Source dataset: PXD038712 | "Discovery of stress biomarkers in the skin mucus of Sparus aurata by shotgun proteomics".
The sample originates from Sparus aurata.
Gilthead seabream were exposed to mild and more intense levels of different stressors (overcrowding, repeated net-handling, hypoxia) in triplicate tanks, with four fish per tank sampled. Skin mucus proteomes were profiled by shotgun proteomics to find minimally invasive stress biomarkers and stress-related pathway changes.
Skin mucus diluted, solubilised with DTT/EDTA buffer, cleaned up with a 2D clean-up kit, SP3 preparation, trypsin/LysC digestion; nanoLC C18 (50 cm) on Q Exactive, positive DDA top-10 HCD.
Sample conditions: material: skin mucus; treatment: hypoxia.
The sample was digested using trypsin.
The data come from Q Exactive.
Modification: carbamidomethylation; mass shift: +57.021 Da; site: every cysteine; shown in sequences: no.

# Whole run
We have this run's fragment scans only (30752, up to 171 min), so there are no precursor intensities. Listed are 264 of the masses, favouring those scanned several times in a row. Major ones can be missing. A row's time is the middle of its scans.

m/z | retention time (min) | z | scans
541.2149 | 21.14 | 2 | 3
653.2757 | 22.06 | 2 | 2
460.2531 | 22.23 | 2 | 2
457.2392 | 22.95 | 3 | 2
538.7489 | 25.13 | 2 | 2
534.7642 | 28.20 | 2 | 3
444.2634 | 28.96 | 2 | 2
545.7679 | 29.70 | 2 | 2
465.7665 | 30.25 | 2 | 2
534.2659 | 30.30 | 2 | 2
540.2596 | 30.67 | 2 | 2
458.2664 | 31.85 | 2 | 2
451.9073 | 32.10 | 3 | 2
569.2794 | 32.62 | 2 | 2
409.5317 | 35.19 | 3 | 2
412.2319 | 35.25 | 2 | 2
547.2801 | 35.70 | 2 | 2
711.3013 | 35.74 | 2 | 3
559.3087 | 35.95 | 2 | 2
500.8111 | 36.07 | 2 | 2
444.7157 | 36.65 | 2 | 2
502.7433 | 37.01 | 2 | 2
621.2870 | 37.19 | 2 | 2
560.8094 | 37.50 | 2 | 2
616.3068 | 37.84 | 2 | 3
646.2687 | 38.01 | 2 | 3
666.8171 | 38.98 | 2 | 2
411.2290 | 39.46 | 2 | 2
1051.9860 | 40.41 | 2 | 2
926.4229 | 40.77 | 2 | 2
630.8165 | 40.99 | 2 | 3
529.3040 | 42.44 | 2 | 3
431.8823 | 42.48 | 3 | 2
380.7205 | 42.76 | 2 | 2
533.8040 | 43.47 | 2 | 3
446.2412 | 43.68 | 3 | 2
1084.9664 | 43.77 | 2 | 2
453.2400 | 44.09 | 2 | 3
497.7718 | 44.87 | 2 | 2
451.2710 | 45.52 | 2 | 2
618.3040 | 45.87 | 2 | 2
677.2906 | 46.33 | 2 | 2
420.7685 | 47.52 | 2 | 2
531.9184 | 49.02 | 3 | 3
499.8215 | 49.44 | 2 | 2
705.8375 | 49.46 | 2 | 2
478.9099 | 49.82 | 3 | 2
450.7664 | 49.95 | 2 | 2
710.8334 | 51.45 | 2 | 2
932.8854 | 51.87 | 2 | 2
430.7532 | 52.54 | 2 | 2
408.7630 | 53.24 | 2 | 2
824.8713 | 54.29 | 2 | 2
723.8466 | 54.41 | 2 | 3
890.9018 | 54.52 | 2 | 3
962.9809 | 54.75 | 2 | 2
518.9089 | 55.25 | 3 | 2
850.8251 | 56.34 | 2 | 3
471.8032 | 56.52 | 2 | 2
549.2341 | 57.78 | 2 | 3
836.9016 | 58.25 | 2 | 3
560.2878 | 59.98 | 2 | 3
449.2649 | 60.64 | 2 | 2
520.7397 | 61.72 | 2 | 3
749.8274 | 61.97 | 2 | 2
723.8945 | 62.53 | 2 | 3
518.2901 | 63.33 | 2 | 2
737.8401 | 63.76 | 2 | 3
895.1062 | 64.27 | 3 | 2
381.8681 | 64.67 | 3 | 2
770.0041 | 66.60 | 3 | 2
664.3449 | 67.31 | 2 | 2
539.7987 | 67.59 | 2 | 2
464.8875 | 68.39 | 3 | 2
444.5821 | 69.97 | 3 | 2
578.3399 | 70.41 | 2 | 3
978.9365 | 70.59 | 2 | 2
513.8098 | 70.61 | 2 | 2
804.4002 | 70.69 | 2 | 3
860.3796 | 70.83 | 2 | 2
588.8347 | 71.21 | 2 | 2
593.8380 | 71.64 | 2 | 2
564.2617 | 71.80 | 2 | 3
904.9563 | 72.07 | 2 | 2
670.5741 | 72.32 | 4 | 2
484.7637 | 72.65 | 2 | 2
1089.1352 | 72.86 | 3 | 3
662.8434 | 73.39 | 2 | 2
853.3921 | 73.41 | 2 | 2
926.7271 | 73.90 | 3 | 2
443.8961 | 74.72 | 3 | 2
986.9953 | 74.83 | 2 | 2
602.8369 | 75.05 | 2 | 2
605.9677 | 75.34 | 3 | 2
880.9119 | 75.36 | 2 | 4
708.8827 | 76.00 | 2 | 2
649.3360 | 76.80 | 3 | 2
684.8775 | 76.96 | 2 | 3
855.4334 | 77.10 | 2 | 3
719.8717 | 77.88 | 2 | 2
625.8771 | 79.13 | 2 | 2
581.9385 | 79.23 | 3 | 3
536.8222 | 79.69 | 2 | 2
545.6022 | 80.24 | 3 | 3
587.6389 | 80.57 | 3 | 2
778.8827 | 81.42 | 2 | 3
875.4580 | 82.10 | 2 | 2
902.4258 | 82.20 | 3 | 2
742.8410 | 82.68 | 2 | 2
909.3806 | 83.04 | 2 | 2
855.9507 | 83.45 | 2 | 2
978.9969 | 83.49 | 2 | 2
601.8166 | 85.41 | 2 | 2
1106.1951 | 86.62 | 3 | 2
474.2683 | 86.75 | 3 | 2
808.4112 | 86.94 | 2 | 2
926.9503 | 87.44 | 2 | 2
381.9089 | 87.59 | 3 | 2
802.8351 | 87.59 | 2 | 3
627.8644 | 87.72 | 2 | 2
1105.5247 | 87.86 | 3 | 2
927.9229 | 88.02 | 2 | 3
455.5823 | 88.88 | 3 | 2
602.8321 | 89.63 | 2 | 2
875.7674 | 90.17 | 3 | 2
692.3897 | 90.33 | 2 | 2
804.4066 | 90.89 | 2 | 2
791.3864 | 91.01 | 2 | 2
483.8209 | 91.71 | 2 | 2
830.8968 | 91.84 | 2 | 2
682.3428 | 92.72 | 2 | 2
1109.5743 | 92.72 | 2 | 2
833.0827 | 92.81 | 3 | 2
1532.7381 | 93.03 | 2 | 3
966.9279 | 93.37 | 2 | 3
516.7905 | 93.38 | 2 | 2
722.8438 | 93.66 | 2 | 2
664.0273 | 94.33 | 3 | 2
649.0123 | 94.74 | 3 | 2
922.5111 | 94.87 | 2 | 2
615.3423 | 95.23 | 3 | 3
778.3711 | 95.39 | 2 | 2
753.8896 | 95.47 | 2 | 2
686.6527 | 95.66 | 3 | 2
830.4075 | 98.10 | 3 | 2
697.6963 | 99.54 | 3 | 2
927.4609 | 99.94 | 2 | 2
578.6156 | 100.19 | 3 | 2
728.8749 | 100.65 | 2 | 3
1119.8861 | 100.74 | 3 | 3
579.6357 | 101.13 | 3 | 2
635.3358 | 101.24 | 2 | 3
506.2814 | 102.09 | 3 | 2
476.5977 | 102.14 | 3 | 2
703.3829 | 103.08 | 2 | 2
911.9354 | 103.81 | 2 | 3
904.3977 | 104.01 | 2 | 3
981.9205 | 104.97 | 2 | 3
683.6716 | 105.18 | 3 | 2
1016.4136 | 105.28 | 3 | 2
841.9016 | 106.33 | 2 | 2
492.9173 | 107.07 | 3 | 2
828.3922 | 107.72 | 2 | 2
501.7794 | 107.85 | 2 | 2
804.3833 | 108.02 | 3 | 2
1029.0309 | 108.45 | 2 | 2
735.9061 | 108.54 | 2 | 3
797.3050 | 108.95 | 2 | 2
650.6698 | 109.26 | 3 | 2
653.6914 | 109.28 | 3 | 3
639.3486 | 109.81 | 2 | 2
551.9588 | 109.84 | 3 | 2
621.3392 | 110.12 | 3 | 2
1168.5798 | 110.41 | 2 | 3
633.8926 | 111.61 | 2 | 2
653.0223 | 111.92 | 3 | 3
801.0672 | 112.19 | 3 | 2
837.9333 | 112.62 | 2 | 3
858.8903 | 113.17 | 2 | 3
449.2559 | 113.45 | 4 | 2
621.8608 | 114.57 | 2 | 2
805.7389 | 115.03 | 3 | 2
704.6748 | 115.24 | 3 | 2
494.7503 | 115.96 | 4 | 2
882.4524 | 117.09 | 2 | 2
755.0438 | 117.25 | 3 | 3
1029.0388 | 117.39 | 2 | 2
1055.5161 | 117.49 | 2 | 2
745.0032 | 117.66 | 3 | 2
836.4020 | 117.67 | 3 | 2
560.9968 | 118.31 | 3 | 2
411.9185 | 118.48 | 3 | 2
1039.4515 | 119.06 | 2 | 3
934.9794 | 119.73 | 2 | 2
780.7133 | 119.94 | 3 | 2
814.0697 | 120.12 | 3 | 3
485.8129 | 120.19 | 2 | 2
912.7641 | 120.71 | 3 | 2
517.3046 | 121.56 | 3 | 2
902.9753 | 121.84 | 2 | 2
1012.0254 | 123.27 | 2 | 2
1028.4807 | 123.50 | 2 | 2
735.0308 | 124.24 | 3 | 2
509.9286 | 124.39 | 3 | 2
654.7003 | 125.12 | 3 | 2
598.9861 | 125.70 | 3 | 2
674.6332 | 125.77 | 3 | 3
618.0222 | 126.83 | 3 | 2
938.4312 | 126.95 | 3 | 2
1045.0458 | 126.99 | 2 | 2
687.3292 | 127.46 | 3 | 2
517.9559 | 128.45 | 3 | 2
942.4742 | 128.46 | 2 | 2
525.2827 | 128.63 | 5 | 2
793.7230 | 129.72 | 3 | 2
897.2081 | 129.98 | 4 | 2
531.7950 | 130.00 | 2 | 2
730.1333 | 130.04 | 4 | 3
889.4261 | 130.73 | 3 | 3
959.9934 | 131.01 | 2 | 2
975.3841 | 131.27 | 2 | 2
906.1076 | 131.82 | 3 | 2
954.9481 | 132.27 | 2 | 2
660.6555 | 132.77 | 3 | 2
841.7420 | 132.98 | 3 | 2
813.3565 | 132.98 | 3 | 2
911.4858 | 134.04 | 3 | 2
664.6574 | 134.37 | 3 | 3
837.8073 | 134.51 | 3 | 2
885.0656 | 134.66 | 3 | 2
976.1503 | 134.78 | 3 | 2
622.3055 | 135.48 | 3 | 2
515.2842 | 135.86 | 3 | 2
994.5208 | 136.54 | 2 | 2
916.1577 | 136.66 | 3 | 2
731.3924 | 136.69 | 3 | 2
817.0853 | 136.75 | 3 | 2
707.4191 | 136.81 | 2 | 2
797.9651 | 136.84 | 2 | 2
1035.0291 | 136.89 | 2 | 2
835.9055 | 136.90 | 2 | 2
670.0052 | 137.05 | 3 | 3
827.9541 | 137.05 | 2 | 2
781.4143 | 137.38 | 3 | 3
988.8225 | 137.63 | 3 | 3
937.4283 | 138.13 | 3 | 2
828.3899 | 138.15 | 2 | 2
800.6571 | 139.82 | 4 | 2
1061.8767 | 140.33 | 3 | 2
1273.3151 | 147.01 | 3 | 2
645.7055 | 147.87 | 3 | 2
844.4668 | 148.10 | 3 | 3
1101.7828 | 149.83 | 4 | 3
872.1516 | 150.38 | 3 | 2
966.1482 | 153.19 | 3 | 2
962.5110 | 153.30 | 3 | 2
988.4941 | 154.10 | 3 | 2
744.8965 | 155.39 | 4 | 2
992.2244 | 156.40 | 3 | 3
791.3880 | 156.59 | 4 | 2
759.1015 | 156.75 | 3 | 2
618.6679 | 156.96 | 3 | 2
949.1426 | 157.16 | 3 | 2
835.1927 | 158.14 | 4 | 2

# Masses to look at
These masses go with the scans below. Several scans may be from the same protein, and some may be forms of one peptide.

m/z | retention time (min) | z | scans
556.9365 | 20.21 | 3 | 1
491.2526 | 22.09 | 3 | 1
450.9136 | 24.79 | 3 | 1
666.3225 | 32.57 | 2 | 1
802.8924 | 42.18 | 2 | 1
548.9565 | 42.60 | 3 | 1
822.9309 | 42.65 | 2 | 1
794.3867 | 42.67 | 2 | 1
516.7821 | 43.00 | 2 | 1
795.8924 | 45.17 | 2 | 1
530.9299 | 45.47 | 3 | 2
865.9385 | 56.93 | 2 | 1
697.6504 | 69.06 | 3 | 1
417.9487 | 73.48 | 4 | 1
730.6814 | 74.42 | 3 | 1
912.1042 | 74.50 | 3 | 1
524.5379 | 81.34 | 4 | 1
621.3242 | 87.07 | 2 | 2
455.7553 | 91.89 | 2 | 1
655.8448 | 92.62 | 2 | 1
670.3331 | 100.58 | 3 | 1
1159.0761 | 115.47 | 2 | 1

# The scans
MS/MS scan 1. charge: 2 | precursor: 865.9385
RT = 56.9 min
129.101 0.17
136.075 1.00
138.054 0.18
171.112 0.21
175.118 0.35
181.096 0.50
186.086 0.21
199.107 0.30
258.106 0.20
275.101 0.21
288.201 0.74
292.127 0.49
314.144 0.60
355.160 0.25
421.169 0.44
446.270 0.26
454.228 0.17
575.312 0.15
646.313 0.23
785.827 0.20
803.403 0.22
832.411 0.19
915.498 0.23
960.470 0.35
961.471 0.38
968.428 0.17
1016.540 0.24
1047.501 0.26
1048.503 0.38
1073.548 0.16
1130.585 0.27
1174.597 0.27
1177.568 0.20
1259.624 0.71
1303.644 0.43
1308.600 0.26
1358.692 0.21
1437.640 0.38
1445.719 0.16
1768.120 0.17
Assignment: ANQIETLQQENNSLK via the M+1 peak
Confidence: 0.99
Competing matches: none in contention
What each peak is: 314.144 [b3+], 1303.644 [y11+], 961.471 [y8+ isotope], 960.470 [y8+], 1174.597 [y10+], 186.086 [b2+], 832.411 [y7+], 129.101 [y1-H2O+], 1073.548 [y9+], 575.312 [y5+]

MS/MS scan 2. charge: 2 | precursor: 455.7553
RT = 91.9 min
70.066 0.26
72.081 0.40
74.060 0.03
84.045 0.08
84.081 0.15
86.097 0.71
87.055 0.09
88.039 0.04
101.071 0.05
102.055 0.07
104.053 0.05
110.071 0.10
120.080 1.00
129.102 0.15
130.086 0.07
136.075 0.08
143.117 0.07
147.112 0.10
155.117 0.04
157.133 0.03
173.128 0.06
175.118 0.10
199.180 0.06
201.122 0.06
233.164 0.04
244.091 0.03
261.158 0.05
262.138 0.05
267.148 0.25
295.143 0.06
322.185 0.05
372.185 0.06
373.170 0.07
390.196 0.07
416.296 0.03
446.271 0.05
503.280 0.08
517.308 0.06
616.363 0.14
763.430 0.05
Assignment: FFLIQDK
Confidence: 0.99
Competing matches: none in contention
What each peak is: 120.080 [imm(F)], 86.097 [imm(L/I)], 267.148 [a2+], 129.102 [y1-H2O+], 84.081 [imm(K-NH3)], 616.363 [y5+], 147.112 [y1+], 84.045 [imm(Q-NH3)], 503.280 [y4+], 373.170 [y3-NH3+], 130.086 [y1-NH3+], 390.196 [y3+], 372.185 [y3-H2O+], 295.143 [b2+], 101.071 [imm(Q)], 262.138 [y2+], 763.430 [y6+], 261.158 [int. FL], 233.164 [int. FL-CO], 88.039 [imm(D)], 244.091 [int. QD]

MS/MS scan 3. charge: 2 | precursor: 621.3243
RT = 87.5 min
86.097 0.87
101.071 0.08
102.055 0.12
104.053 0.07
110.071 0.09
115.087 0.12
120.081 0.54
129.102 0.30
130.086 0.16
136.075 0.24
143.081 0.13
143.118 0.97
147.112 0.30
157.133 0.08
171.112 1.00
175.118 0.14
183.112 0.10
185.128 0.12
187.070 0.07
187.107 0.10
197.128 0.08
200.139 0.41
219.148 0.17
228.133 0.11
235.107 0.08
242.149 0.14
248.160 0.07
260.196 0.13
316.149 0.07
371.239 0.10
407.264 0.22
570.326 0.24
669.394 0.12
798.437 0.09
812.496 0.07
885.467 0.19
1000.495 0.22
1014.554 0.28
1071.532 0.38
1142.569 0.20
Assignment: VAADSEVYFLK
Confidence: 0.99
Competing matches: none in contention
What each peak is: 171.112 [b2+], 143.118 [a2+], 86.097 [imm(L/I)], 120.081 [imm(F)], 1071.532 [y9+], 129.102 [y1-H2O+], 147.112 [y1+], 136.075 [imm(Y)], 570.326 [y4+], 1000.495 [y8+], 407.264 [y3+], 1142.569 [y10+], 885.467 [y7+], 130.086 [y1-NH3+], 242.149 [b3+], 260.196 [y2+], 143.081 [int. AA], 115.087 [int. AA-CO], 669.394 [y5+], 102.055 [imm(E)], 798.437 [y6+], 187.070 [int. AD], 316.149 [int. SEV]

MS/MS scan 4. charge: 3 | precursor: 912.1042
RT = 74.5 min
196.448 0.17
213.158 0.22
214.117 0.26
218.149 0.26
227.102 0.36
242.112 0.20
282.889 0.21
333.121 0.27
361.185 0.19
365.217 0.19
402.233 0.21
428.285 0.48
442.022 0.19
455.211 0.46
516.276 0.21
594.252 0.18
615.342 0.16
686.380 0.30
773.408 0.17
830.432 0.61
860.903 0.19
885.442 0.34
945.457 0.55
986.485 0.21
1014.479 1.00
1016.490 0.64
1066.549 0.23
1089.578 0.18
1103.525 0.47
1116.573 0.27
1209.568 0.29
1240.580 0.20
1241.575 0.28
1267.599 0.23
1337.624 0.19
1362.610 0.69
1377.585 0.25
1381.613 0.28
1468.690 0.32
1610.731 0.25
Assignment: TIRDGNVEEPEIDYSADGSAVNTGPK
Confidence: 0.90
Competing matches: none in contention
What each peak is: 1014.479 [b9+], 1016.490 [y11+], 830.432 [y9+], 945.457 [y10+], 1103.525 [y12+], 455.211 [int. VEEP], 227.102 [int. EP], 885.442 [b8+], 1468.690 [b13+], 686.380 [y7+], 1241.575 [b11+ isotope], 1381.613 [y14+], 214.117 [int. NV], 516.276 [y5+], 986.485 [a9+], 402.233 [y4+], 1240.580 [b11+], 860.903 [y17++], 773.408 [y8+], 615.342 [y6+]

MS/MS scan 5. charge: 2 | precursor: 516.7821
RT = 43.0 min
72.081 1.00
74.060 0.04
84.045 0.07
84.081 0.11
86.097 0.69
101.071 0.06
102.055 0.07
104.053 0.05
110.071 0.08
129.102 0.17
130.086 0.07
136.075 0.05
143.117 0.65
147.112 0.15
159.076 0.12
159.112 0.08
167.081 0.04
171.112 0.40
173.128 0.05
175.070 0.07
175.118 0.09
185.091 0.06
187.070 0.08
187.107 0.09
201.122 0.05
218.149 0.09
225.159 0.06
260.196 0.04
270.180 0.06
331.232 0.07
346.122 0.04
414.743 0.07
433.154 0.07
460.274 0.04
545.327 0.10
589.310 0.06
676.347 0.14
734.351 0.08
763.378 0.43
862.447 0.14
Assignment: GLVSSEELAK
Confidence: 0.99
Competing matches: none in contention
What each peak is: 72.081 [imm(V)], 86.097 [imm(L/I)], 143.117 [a2+], 763.378 [y7+], 171.112 [b2+], 129.102 [y1-H2O+], 147.112 [y1+], 676.347 [y6+], 862.447 [y8+], 84.081 [imm(K-NH3)], 187.107 [int. VS], 218.149 [y2+], 159.112 [int. VS-CO], 84.045 [imm(E-H2O)], 175.070 [int. SS], 331.232 [y3+], 102.055 [imm(E)], 130.086 [y1-NH3+], 433.154 [int. SSEE], 589.310 [y5+], 270.180 [b3+], 201.122 [y2-NH3+], 460.274 [y4+], 346.122 [int. SEE]

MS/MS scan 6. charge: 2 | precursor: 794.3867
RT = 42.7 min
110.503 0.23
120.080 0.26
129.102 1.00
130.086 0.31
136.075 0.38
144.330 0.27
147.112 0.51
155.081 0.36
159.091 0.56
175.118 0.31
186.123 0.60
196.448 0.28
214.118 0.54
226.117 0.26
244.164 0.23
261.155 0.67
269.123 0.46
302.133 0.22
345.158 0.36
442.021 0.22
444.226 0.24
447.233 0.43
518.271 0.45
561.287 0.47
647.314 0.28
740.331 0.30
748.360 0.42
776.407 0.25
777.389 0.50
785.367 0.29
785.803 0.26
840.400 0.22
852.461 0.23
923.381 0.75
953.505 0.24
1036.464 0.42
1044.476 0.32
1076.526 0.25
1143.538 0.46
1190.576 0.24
Assignment: NVMVVSCVHPTSEK via the M+1 peak
Confidence: 0.90
Competing matches: none in contention
What each peak is: 129.102 [y1-H2O+], 186.123 [a2+], 214.118 [b2+], 147.112 [y1+], 561.287 [y5+], 1143.538 [y10+], 345.158 [b3+], 1044.476 [y9+], 130.086 [y1-NH3+], 785.367 [p-NH3++], 444.226 [b4+]

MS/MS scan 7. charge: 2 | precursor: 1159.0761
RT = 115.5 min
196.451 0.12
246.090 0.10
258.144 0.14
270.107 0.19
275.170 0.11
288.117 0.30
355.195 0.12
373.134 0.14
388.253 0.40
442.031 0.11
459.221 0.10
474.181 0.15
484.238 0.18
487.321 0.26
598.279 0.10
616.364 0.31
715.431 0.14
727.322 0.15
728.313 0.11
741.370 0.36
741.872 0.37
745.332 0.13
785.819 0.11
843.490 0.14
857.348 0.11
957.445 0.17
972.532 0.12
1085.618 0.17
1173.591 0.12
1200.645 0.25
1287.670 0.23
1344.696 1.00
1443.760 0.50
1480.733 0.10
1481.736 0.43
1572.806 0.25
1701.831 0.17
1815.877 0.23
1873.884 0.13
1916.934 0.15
Assignment: ESALTNEEVGSDLEQVEVLQK
Confidence: 0.99
Competing matches: none in contention
What each peak is: 1344.696 [y12+], 1443.760 [y13+], 388.253 [y3+], 616.364 [y5+], 288.117 [b3+], 487.321 [y4+], 1572.806 [y14+], 1200.645 [y10+], 1815.877 [y16+], 1287.670 [y11+], 270.107 [b3-H2O+], 484.238 [b5-H2O+], 1701.831 [y15+], 1085.618 [y9+], 474.181 [int. TNEE], 727.322 [b7-H2O+], 1916.934 [y17+], 843.490 [y7+], 373.134 [int. NEE], 715.431 [y6+], 258.144 [y2-NH3+], 745.332 [b7+], 972.532 [y8+], 728.313 [b7-NH3+], 275.170 [y2+], 857.348 [b8-NH3+], 598.279 [b6-H2O+]

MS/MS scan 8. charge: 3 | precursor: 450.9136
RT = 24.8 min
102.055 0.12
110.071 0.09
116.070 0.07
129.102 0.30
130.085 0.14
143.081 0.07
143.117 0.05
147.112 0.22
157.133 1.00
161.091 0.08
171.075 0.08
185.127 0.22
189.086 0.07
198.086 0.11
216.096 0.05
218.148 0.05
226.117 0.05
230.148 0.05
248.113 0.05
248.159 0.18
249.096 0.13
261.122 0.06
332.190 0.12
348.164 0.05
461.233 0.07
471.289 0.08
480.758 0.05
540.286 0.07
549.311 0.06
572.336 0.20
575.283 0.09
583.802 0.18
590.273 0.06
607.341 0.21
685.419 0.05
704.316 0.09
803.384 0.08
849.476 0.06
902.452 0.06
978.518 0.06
Assignment: ALSTENKPYVTK
Confidence: 0.99
Competing matches: none in contention
What each peak is: 157.133 [a2+], 129.102 [y1-H2O+], 185.127 [b2+], 147.112 [y1+], 607.341 [y5+], 248.159 [y2+], 583.802 [y10++], 130.085 [y1-NH3+], 102.055 [imm(E)], 171.075 [int. ST-H2O], 161.091 [int. ST-CO], 116.070 [y2-NH3++], 540.286 [y9++], 189.086 [int. ST], 461.233 [int. PYVT], 261.122 [int. PY], 849.476 [y7+], 978.518 [y8+], 480.758 [y8-H2O++], 230.148 [y2-H2O+]

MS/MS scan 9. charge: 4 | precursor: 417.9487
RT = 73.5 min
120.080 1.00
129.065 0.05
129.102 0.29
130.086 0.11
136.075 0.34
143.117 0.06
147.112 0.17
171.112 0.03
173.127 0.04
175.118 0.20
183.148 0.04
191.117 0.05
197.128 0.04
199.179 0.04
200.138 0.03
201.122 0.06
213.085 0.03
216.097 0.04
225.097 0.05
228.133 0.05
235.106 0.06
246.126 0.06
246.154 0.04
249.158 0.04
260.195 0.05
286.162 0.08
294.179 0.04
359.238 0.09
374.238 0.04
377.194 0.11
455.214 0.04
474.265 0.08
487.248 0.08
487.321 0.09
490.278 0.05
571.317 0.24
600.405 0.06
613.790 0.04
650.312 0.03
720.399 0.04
Assignment: FASHCLMNHPDLAR
Confidence: 0.99
Competing matches: none in contention
What each peak is: 120.080 [imm(F)], 571.317 [y5+], 175.118 [y1+], 359.238 [y3+], 474.265 [y4+], 286.162 [y5++], 191.117 [a2+], 225.097 [int. SH], 455.214 [y11+++], 613.790 [y10++], 246.154 [y2+], 213.085 [int. PD]
Likely interfering peptide: KSDGVYIINLK (3+), giving 147.112 [y1+], 260.195 [y2+], 374.238 [y3+], 487.248 [b5+], 487.321 [y4+], 600.405 [y5+], 650.312 [b6+]

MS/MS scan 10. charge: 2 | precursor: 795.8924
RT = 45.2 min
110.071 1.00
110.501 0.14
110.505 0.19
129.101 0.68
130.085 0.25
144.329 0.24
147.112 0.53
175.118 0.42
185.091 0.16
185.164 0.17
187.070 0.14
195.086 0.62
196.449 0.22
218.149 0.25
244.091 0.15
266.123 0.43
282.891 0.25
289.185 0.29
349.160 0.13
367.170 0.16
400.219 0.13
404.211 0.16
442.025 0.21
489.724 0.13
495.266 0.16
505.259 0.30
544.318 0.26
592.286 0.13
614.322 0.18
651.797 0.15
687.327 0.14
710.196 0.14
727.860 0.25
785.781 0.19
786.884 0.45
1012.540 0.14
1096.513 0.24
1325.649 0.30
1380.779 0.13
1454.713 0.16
Assignment: HGATKDESFITDAAK
Confidence: 0.99
Competing matches: none in contention
What each peak is: 110.071 [imm(H)], 129.101 [y1-H2O+], 195.086 [b2+], 147.112 [y1+], 786.884 [p-H2O++], 266.123 [b3+], 505.259 [y5+], 1325.649 [y12+], 289.185 [y3+], 130.085 [y1-NH3+], 218.149 [y2+], 1096.513 [y10+], 404.211 [y4+], 495.266 [b5+], 367.170 [b4+], 651.797 [b12++], 187.070 [int. DA], 592.286 [b6-H2O+], 349.160 [b4-H2O+]

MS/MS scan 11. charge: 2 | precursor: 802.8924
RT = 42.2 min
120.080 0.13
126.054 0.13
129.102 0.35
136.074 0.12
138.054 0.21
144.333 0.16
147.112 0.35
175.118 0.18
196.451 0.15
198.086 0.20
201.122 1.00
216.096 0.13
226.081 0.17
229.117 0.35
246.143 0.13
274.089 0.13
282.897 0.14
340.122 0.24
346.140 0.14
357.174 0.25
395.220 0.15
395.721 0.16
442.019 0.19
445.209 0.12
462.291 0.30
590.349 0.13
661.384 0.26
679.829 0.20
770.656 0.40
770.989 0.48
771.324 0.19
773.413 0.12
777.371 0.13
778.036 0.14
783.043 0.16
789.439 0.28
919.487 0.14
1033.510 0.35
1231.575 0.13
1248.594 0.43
Assignment: DLQSQDEQAQTTLK
Confidence: 0.99
Competing matches: none in contention
What each peak is: 201.122 [a2+], 1248.594 [y11+], 147.112 [y1+], 229.117 [b2+], 129.102 [y1-H2O+], 1033.510 [y9+], 462.291 [y4+], 789.439 [y7+], 661.384 [y6+], 357.174 [b3+], 198.086 [int. QS-H2O], 679.829 [y12-H2O++], 395.220 [y7++], 1231.575 [y11-NH3+], 590.349 [y5+], 216.096 [int. QS]

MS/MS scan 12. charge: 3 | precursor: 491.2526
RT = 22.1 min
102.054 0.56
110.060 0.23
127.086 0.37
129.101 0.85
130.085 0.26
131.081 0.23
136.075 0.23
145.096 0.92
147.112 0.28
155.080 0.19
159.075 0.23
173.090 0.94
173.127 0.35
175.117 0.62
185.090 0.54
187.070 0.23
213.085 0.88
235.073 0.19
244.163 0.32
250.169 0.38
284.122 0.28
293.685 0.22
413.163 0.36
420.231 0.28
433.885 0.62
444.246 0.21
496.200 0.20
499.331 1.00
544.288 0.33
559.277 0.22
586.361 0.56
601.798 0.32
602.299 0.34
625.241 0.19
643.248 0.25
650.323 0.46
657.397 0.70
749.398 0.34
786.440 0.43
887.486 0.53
Assignment: ATPDAETEASPVKR
Confidence: 0.99
Competing matches: none in contention
What each peak is: 499.331 [y4+], 173.090 [b2+], 145.096 [a2+], 213.085 [int. PD], 657.397 [y6+], 175.117 [y1+], 433.885 [y12+++], 586.361 [y5+], 102.054 [imm(E)], 185.090 [int. SP], 887.486 [y8+], 650.323 [y12++], 786.440 [y7+], 250.169 [y4++], 413.163 [int. PDAE], 602.299 [y11++ isotope], 544.288 [y10++], 601.798 [y11++], 284.122 [int. PDA], 643.248 [int. PDAETE], 187.070 [int. DA], 159.075 [int. AS], 131.081 [int. AS-CO], 293.685 [y5++], 444.246 [y8++], 155.080 [b2-H2O+]

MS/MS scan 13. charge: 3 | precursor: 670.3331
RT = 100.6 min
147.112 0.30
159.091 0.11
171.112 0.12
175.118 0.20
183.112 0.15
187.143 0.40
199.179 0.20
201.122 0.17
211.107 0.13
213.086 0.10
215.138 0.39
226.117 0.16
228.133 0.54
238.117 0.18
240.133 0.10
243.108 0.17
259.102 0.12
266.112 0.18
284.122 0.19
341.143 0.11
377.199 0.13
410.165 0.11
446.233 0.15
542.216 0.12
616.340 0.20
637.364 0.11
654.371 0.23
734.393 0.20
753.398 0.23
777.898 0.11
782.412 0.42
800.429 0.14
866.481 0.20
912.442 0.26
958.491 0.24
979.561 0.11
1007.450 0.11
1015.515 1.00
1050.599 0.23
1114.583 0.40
Assignment: (pyro)-QTAGNSCGTVALLHAVANNK
Confidence: 0.99
Competing matches: none in contention
What each peak is: 147.112 [y1+], 1050.599 [y10+], 654.371 [y13++], 753.398 [y7+], 734.393 [y14++], 866.481 [y8+], 616.340 [y6+], 284.122 [b3+], 266.112 [b3-H2O+], 243.108 [int. AGN], 446.233 [y4+], 377.199 [y7++], 542.216 [b6+], 259.102 [int. GNS], 777.898 [y15++], 979.561 [y9+], 341.143 [b4+], 213.086 [b2+]

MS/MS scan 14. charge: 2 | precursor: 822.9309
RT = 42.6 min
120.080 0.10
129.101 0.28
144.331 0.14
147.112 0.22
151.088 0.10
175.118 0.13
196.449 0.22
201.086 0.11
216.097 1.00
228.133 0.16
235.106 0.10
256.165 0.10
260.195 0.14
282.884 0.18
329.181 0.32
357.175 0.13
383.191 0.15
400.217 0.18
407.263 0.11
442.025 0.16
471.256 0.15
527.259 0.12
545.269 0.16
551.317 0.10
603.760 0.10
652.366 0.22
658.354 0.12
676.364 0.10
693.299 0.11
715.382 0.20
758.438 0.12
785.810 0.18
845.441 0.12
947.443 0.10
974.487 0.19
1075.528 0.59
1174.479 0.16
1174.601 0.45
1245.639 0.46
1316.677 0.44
Assignment: SQLAAVTEENEGLRK
Confidence: 0.99
Competing matches: none in contention
What each peak is: 216.097 [b2+], 1075.528 [y9+], 1245.639 [y11+], 1174.601 [y10+], 1316.677 [y12+], 329.181 [b3+], 129.101 [y1-H2O+], 147.112 [y1+], 715.382 [y13++], 974.487 [y8+], 400.217 [b4+], 383.191 [b4-NH3+], 471.256 [b5+], 845.441 [y7+], 256.165 [int. LAA]

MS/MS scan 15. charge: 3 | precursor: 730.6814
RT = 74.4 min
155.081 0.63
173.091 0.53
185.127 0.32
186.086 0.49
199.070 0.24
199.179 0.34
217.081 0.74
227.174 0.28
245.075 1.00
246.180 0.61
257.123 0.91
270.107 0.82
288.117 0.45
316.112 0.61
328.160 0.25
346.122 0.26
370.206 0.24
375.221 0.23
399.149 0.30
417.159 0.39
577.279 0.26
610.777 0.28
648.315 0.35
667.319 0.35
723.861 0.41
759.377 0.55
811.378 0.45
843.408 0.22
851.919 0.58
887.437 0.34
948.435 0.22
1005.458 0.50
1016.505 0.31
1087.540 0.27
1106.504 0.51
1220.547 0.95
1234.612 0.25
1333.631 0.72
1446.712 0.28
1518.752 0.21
Assignment: ATDEAGQALLNTGHYASDEVK
Confidence: 0.99
Competing matches: none in contention
What each peak is: 245.075 [int. DE], 1220.547 [y11+], 257.123 [int. AGQ], 270.107 [b3-H2O+], 217.081 [int. TD], 1333.631 [y12+], 155.081 [b2-H2O+], 316.112 [int. DEA], 246.180 [y2+], 851.919 [y16++], 759.377 [y14++], 173.091 [b2+], 1106.504 [y10+], 1005.458 [y9+], 186.086 [int. GQ], 288.117 [b3+], 811.378 [y7+], 723.861 [y13++], 417.159 [b4+], 667.319 [y12++], 648.315 [y6+], 199.179 [int. LL-CO], 887.437 [y17++], 185.127 [int. AL], 399.149 [b4-H2O+], 227.174 [int. LL], 1446.712 [y13+], 610.777 [y11++], 577.279 [y5+], 346.122 [int. TDE], 328.160 [int. AGQA], 370.206 [int. GQAL], 199.070 [int. TD-H2O], 375.221 [y3+], 948.435 [y8+], 843.408 [y16-NH3++]

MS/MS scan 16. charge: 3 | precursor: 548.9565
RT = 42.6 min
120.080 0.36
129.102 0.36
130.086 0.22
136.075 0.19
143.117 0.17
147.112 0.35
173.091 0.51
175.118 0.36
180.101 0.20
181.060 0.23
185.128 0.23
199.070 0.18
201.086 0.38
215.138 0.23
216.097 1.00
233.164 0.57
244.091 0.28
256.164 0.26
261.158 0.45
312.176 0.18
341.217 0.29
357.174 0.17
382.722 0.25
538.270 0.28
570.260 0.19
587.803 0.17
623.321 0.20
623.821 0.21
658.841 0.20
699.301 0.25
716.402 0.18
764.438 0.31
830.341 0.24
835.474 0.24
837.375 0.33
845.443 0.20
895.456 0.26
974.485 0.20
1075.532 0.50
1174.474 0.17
The same neutral mass as scan 14, in a different charge state and at about the same time. Shared peaks include scan 14's b2+, y1+, y7+, y8+ and y9+.
Assignment: SQLAAVTEENEGLRK
Confidence: 0.99
Competing matches: none in contention
What each peak is: 216.097 [b2+], 1075.532 [y9+], 129.102 [y1-H2O+], 147.112 [y1+], 538.270 [y9++], 256.164 [int. LAA], 130.086 [y1-NH3+], 623.821 [y11++ isotope], 658.841 [y12++], 845.443 [y7+], 623.321 [y11++], 974.485 [y8+], 199.070 [b2-NH3+], 716.402 [y6+], 587.803 [y10++]
Likely interfering peptide: INELTDQMEEEHR (3+), giving 175.118 [y1+], 312.176 [y2+], 357.174 [b3+], 570.260 [y4+], 699.301 [y5+], 830.341 [y6+], 1174.474 [y9+]

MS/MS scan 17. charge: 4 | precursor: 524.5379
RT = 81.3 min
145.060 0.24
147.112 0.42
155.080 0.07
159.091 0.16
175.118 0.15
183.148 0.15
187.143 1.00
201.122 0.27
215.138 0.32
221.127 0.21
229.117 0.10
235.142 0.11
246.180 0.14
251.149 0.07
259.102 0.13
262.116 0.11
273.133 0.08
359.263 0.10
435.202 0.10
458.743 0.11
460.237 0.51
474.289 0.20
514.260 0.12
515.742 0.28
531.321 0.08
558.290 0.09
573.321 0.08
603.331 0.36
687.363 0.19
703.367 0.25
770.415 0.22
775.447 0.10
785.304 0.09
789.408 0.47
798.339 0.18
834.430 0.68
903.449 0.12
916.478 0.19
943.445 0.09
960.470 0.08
Assignment: YVIHTVGPIAQGGVGDVERK
Confidence: 0.90
Competing matches: none in contention
What each peak is: 147.112 [y1+], 703.367 [y6+], 770.415 [b7+], 916.478 [y9+], 514.260 [y10-NH3++], 235.142 [a2+], 458.743 [y9++], 558.290 [y11++], 531.321 [y4+]
Likely interfering peptide: SGNWEDLVK (2+), giving 145.060 [b2+], 246.180 [y2+], 259.102 [b3+], 359.263 [y3+], 474.289 [y4+], 603.331 [y5+], 789.408 [y6+], 903.449 [y7+], 960.470 [y8+]

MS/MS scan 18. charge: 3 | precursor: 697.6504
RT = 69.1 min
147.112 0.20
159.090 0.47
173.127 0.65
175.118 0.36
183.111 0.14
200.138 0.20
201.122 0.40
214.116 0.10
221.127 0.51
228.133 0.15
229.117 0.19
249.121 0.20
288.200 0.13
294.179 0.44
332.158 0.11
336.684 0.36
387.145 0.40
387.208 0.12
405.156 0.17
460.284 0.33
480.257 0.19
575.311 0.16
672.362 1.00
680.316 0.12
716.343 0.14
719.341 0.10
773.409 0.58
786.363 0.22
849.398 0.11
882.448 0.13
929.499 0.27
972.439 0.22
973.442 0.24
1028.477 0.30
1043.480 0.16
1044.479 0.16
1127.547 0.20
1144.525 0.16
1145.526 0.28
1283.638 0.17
Assignment: SIEGTADDDEEGVTPDTAIR
Confidence: 0.90
Competing matches: none in contention
What each peak is: 672.362 [y6+], 173.127 [a2+], 773.409 [y7+], 201.122 [b2+], 336.684 [y6++], 175.118 [y1+], 460.284 [y4+], 929.499 [y9+], 575.311 [y5+], 183.111 [b2-H2O+], 288.200 [y2+], 387.208 [y7++]
Likely interfering peptide: TFTAWCNSHLR (2+), giving 249.121 [b2+], 786.363 [y6+], 972.439 [y7+], 1043.480 [y8+], 1144.525 [y9+]

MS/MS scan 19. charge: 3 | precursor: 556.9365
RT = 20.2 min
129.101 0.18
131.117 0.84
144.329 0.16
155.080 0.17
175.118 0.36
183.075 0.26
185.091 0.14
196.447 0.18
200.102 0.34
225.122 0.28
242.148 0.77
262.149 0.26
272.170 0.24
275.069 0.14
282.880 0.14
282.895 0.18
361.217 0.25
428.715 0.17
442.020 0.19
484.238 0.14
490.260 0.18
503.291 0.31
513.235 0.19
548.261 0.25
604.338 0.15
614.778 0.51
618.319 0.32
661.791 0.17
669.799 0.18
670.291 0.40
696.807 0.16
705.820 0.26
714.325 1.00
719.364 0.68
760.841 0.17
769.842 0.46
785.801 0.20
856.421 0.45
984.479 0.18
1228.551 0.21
Assignment: LQAQDEQHTQEVSR
Confidence: 0.99
Competing matches: none in contention
What each peak is: 714.325 [y12++], 242.148 [b2+], 719.364 [y6+], 614.778 [y10++], 769.842 [y13-NH3++], 856.421 [y7+], 670.291 [y11-NH3++], 175.118 [y1+], 200.102 [int. QA], 618.319 [y5+], 225.122 [b2-NH3+], 262.149 [y2+], 548.261 [y9-H2O++], 361.217 [y3+], 1228.551 [y10+], 669.799 [y11-H2O++], 490.260 [y4+], 984.479 [y8+], 428.715 [y7++]

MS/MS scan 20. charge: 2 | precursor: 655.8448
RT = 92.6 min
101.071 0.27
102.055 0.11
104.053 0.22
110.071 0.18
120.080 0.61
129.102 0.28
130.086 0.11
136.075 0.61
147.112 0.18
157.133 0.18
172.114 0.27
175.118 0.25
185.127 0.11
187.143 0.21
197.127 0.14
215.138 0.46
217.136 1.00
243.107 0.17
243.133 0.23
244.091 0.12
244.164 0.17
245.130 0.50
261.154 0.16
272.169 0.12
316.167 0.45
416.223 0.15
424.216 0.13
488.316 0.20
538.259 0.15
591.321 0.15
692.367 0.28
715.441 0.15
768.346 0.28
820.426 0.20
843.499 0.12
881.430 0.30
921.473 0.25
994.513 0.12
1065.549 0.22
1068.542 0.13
Assignment: ELFTQTFATPR
Confidence: 0.90
Competing matches: none in contention
What each peak is: 120.080 [imm(F)], 215.138 [a2+], 692.367 [y6+], 101.071 [imm(Q)], 175.118 [y1+], 921.473 [y8+], 243.133 [b2+], 820.426 [y7+], 591.321 [y5+], 1068.542 [y9+], 272.169 [y2+], 102.055 [a1+]

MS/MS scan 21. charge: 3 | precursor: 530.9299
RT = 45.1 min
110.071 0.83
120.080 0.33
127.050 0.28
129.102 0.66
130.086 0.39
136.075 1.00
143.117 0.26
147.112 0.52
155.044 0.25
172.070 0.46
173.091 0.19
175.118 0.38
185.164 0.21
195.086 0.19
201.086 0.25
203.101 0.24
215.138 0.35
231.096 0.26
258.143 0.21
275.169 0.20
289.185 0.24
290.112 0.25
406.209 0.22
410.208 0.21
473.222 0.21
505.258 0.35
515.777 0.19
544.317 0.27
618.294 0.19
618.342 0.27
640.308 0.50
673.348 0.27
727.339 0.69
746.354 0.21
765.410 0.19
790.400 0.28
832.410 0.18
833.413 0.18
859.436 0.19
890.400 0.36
The same neutral mass as scan 10, at another charge and at about the same time. Shared peaks include scan 10's b2+, y1+, y3+ and y5+.
Assignment: HGATKDESFITDAAK
Confidence: 0.90
Competing matches: none in contention
What each peak is: 110.071 [imm(H)], 129.102 [y1-H2O+], 147.112 [y1+], 130.086 [y1-NH3+], 505.258 [y5+], 120.080 [imm(F)], 618.342 [y6+], 289.185 [y3+], 195.086 [b2+], 765.410 [y7+]
Likely interfering peptide: GNYSSFMQK (2+), giving 172.070 [b2+], 275.169 [y2+], 406.209 [y3+], 640.308 [y5+], 727.339 [y6+], 890.400 [y7+]

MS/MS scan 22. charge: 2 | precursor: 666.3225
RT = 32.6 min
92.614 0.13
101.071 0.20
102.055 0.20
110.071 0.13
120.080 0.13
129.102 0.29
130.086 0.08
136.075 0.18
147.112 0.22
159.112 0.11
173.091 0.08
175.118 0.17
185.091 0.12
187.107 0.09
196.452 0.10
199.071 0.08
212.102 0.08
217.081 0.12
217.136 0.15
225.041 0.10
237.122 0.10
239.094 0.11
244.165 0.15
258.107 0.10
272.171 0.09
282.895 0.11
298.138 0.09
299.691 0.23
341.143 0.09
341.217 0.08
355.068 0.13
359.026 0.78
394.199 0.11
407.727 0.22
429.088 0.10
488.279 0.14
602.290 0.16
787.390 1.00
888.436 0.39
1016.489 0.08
Assignment: VSEQTPSDELAR
Confidence: 0.99
Competing matches: none in contention
What each peak is: 787.390 [y7+], 888.436 [y8+], 102.055 [imm(E)], 101.071 [imm(Q)], 175.118 [y1+], 488.279 [y4+], 394.199 [y7++], 159.112 [a2+], 187.107 [b2+], 298.138 [b3-H2O+], 1016.489 [y9+]

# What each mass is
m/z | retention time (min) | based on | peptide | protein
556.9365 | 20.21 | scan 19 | LQAQDEQHTQEVSR | GOLGA3
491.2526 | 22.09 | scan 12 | ATPDAETEASPVKR | PDS5A
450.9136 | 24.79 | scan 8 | ALSTENKPYVTK | SPTAN1
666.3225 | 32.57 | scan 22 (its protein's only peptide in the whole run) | VSEQTPSDELAR | KDF1 (or a close relative) (rests on one peptide)
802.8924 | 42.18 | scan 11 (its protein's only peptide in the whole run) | DLQSQDEQAQTTLK | mia2 (rests on one peptide)
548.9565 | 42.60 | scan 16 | SQLAAVTEENEGLRK | GOLGA3
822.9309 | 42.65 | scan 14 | SQLAAVTEENEGLRK | GOLGA3
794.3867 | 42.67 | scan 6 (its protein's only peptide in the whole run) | NVMVVSCVHPTSEK via the M+1 peak | ppp4r2b (rests on one peptide)
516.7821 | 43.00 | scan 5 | GLVSSEELAK | SPTAN1
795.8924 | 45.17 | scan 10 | HGATKDESFITDAAK | UCHL1
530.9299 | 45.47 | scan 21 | HGATKDESFITDAAK | UCHL1
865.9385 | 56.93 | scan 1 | ANQIETLQQENNSLK via the M+1 peak | GOLGA3
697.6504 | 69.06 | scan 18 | SIEGTADDDEEGVTPDTAIR | PDS5A
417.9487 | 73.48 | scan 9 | FASHCLMNHPDLAR | PDS5A
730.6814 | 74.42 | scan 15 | ATDEAGQALLNTGHYASDEVK | SPTAN1
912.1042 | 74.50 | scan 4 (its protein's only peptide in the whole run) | TIRDGNVEEPEIDYSADGSAVNTGPK | PDCL (rests on one peptide)
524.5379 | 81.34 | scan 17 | YVIHTVGPIAQGGVGDVERK | MACROD1
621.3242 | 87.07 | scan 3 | VAADSEVYFLK | UCHL1
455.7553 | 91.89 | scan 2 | FFLIQDK | PDS5A
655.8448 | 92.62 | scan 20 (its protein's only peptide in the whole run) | ELFTQTFATPR | BRIX1 (rests on one peptide)
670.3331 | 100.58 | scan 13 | (pyro)-QTAGNSCGTVALLHAVANNK | UCHL1
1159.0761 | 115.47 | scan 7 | ESALTNEEVGSDLEQVEVLQK | SPTAN1

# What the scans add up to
- Scans 1, 14, 16 and 19: 3 peptides of Golgin A3 (GOLGA3, A0A671TGZ9). These scans cover residues 859-873, 982-996 and 1278-1291 of its 1538 residues.
- Scans 2, 9, 12 and 18: 4 peptides of PDS5 cohesin associated factor A (PDS5A, A0A671TFZ7). These scans cover residues 338-351, 630-649, 1099-1105 and 1213-1226 of its 1367 residues.
- Scans 3, 10, 13 and 21: 3 peptides of Ubiquitin carboxyl-terminal hydrolase (UCHL1, A0A671YXK2). These scans cover residues 70-100 and 183-197 of its 220 residues.
- Scans 5, 7, 8 and 15: 4 peptides of Spectrin alpha chain, non-erythrocytic 1 (SPTAN1, A0A671Y1K4). These scans cover residues 442-462, 1133-1153, 1385-1394 and 2445-2456 of its 2502 residues.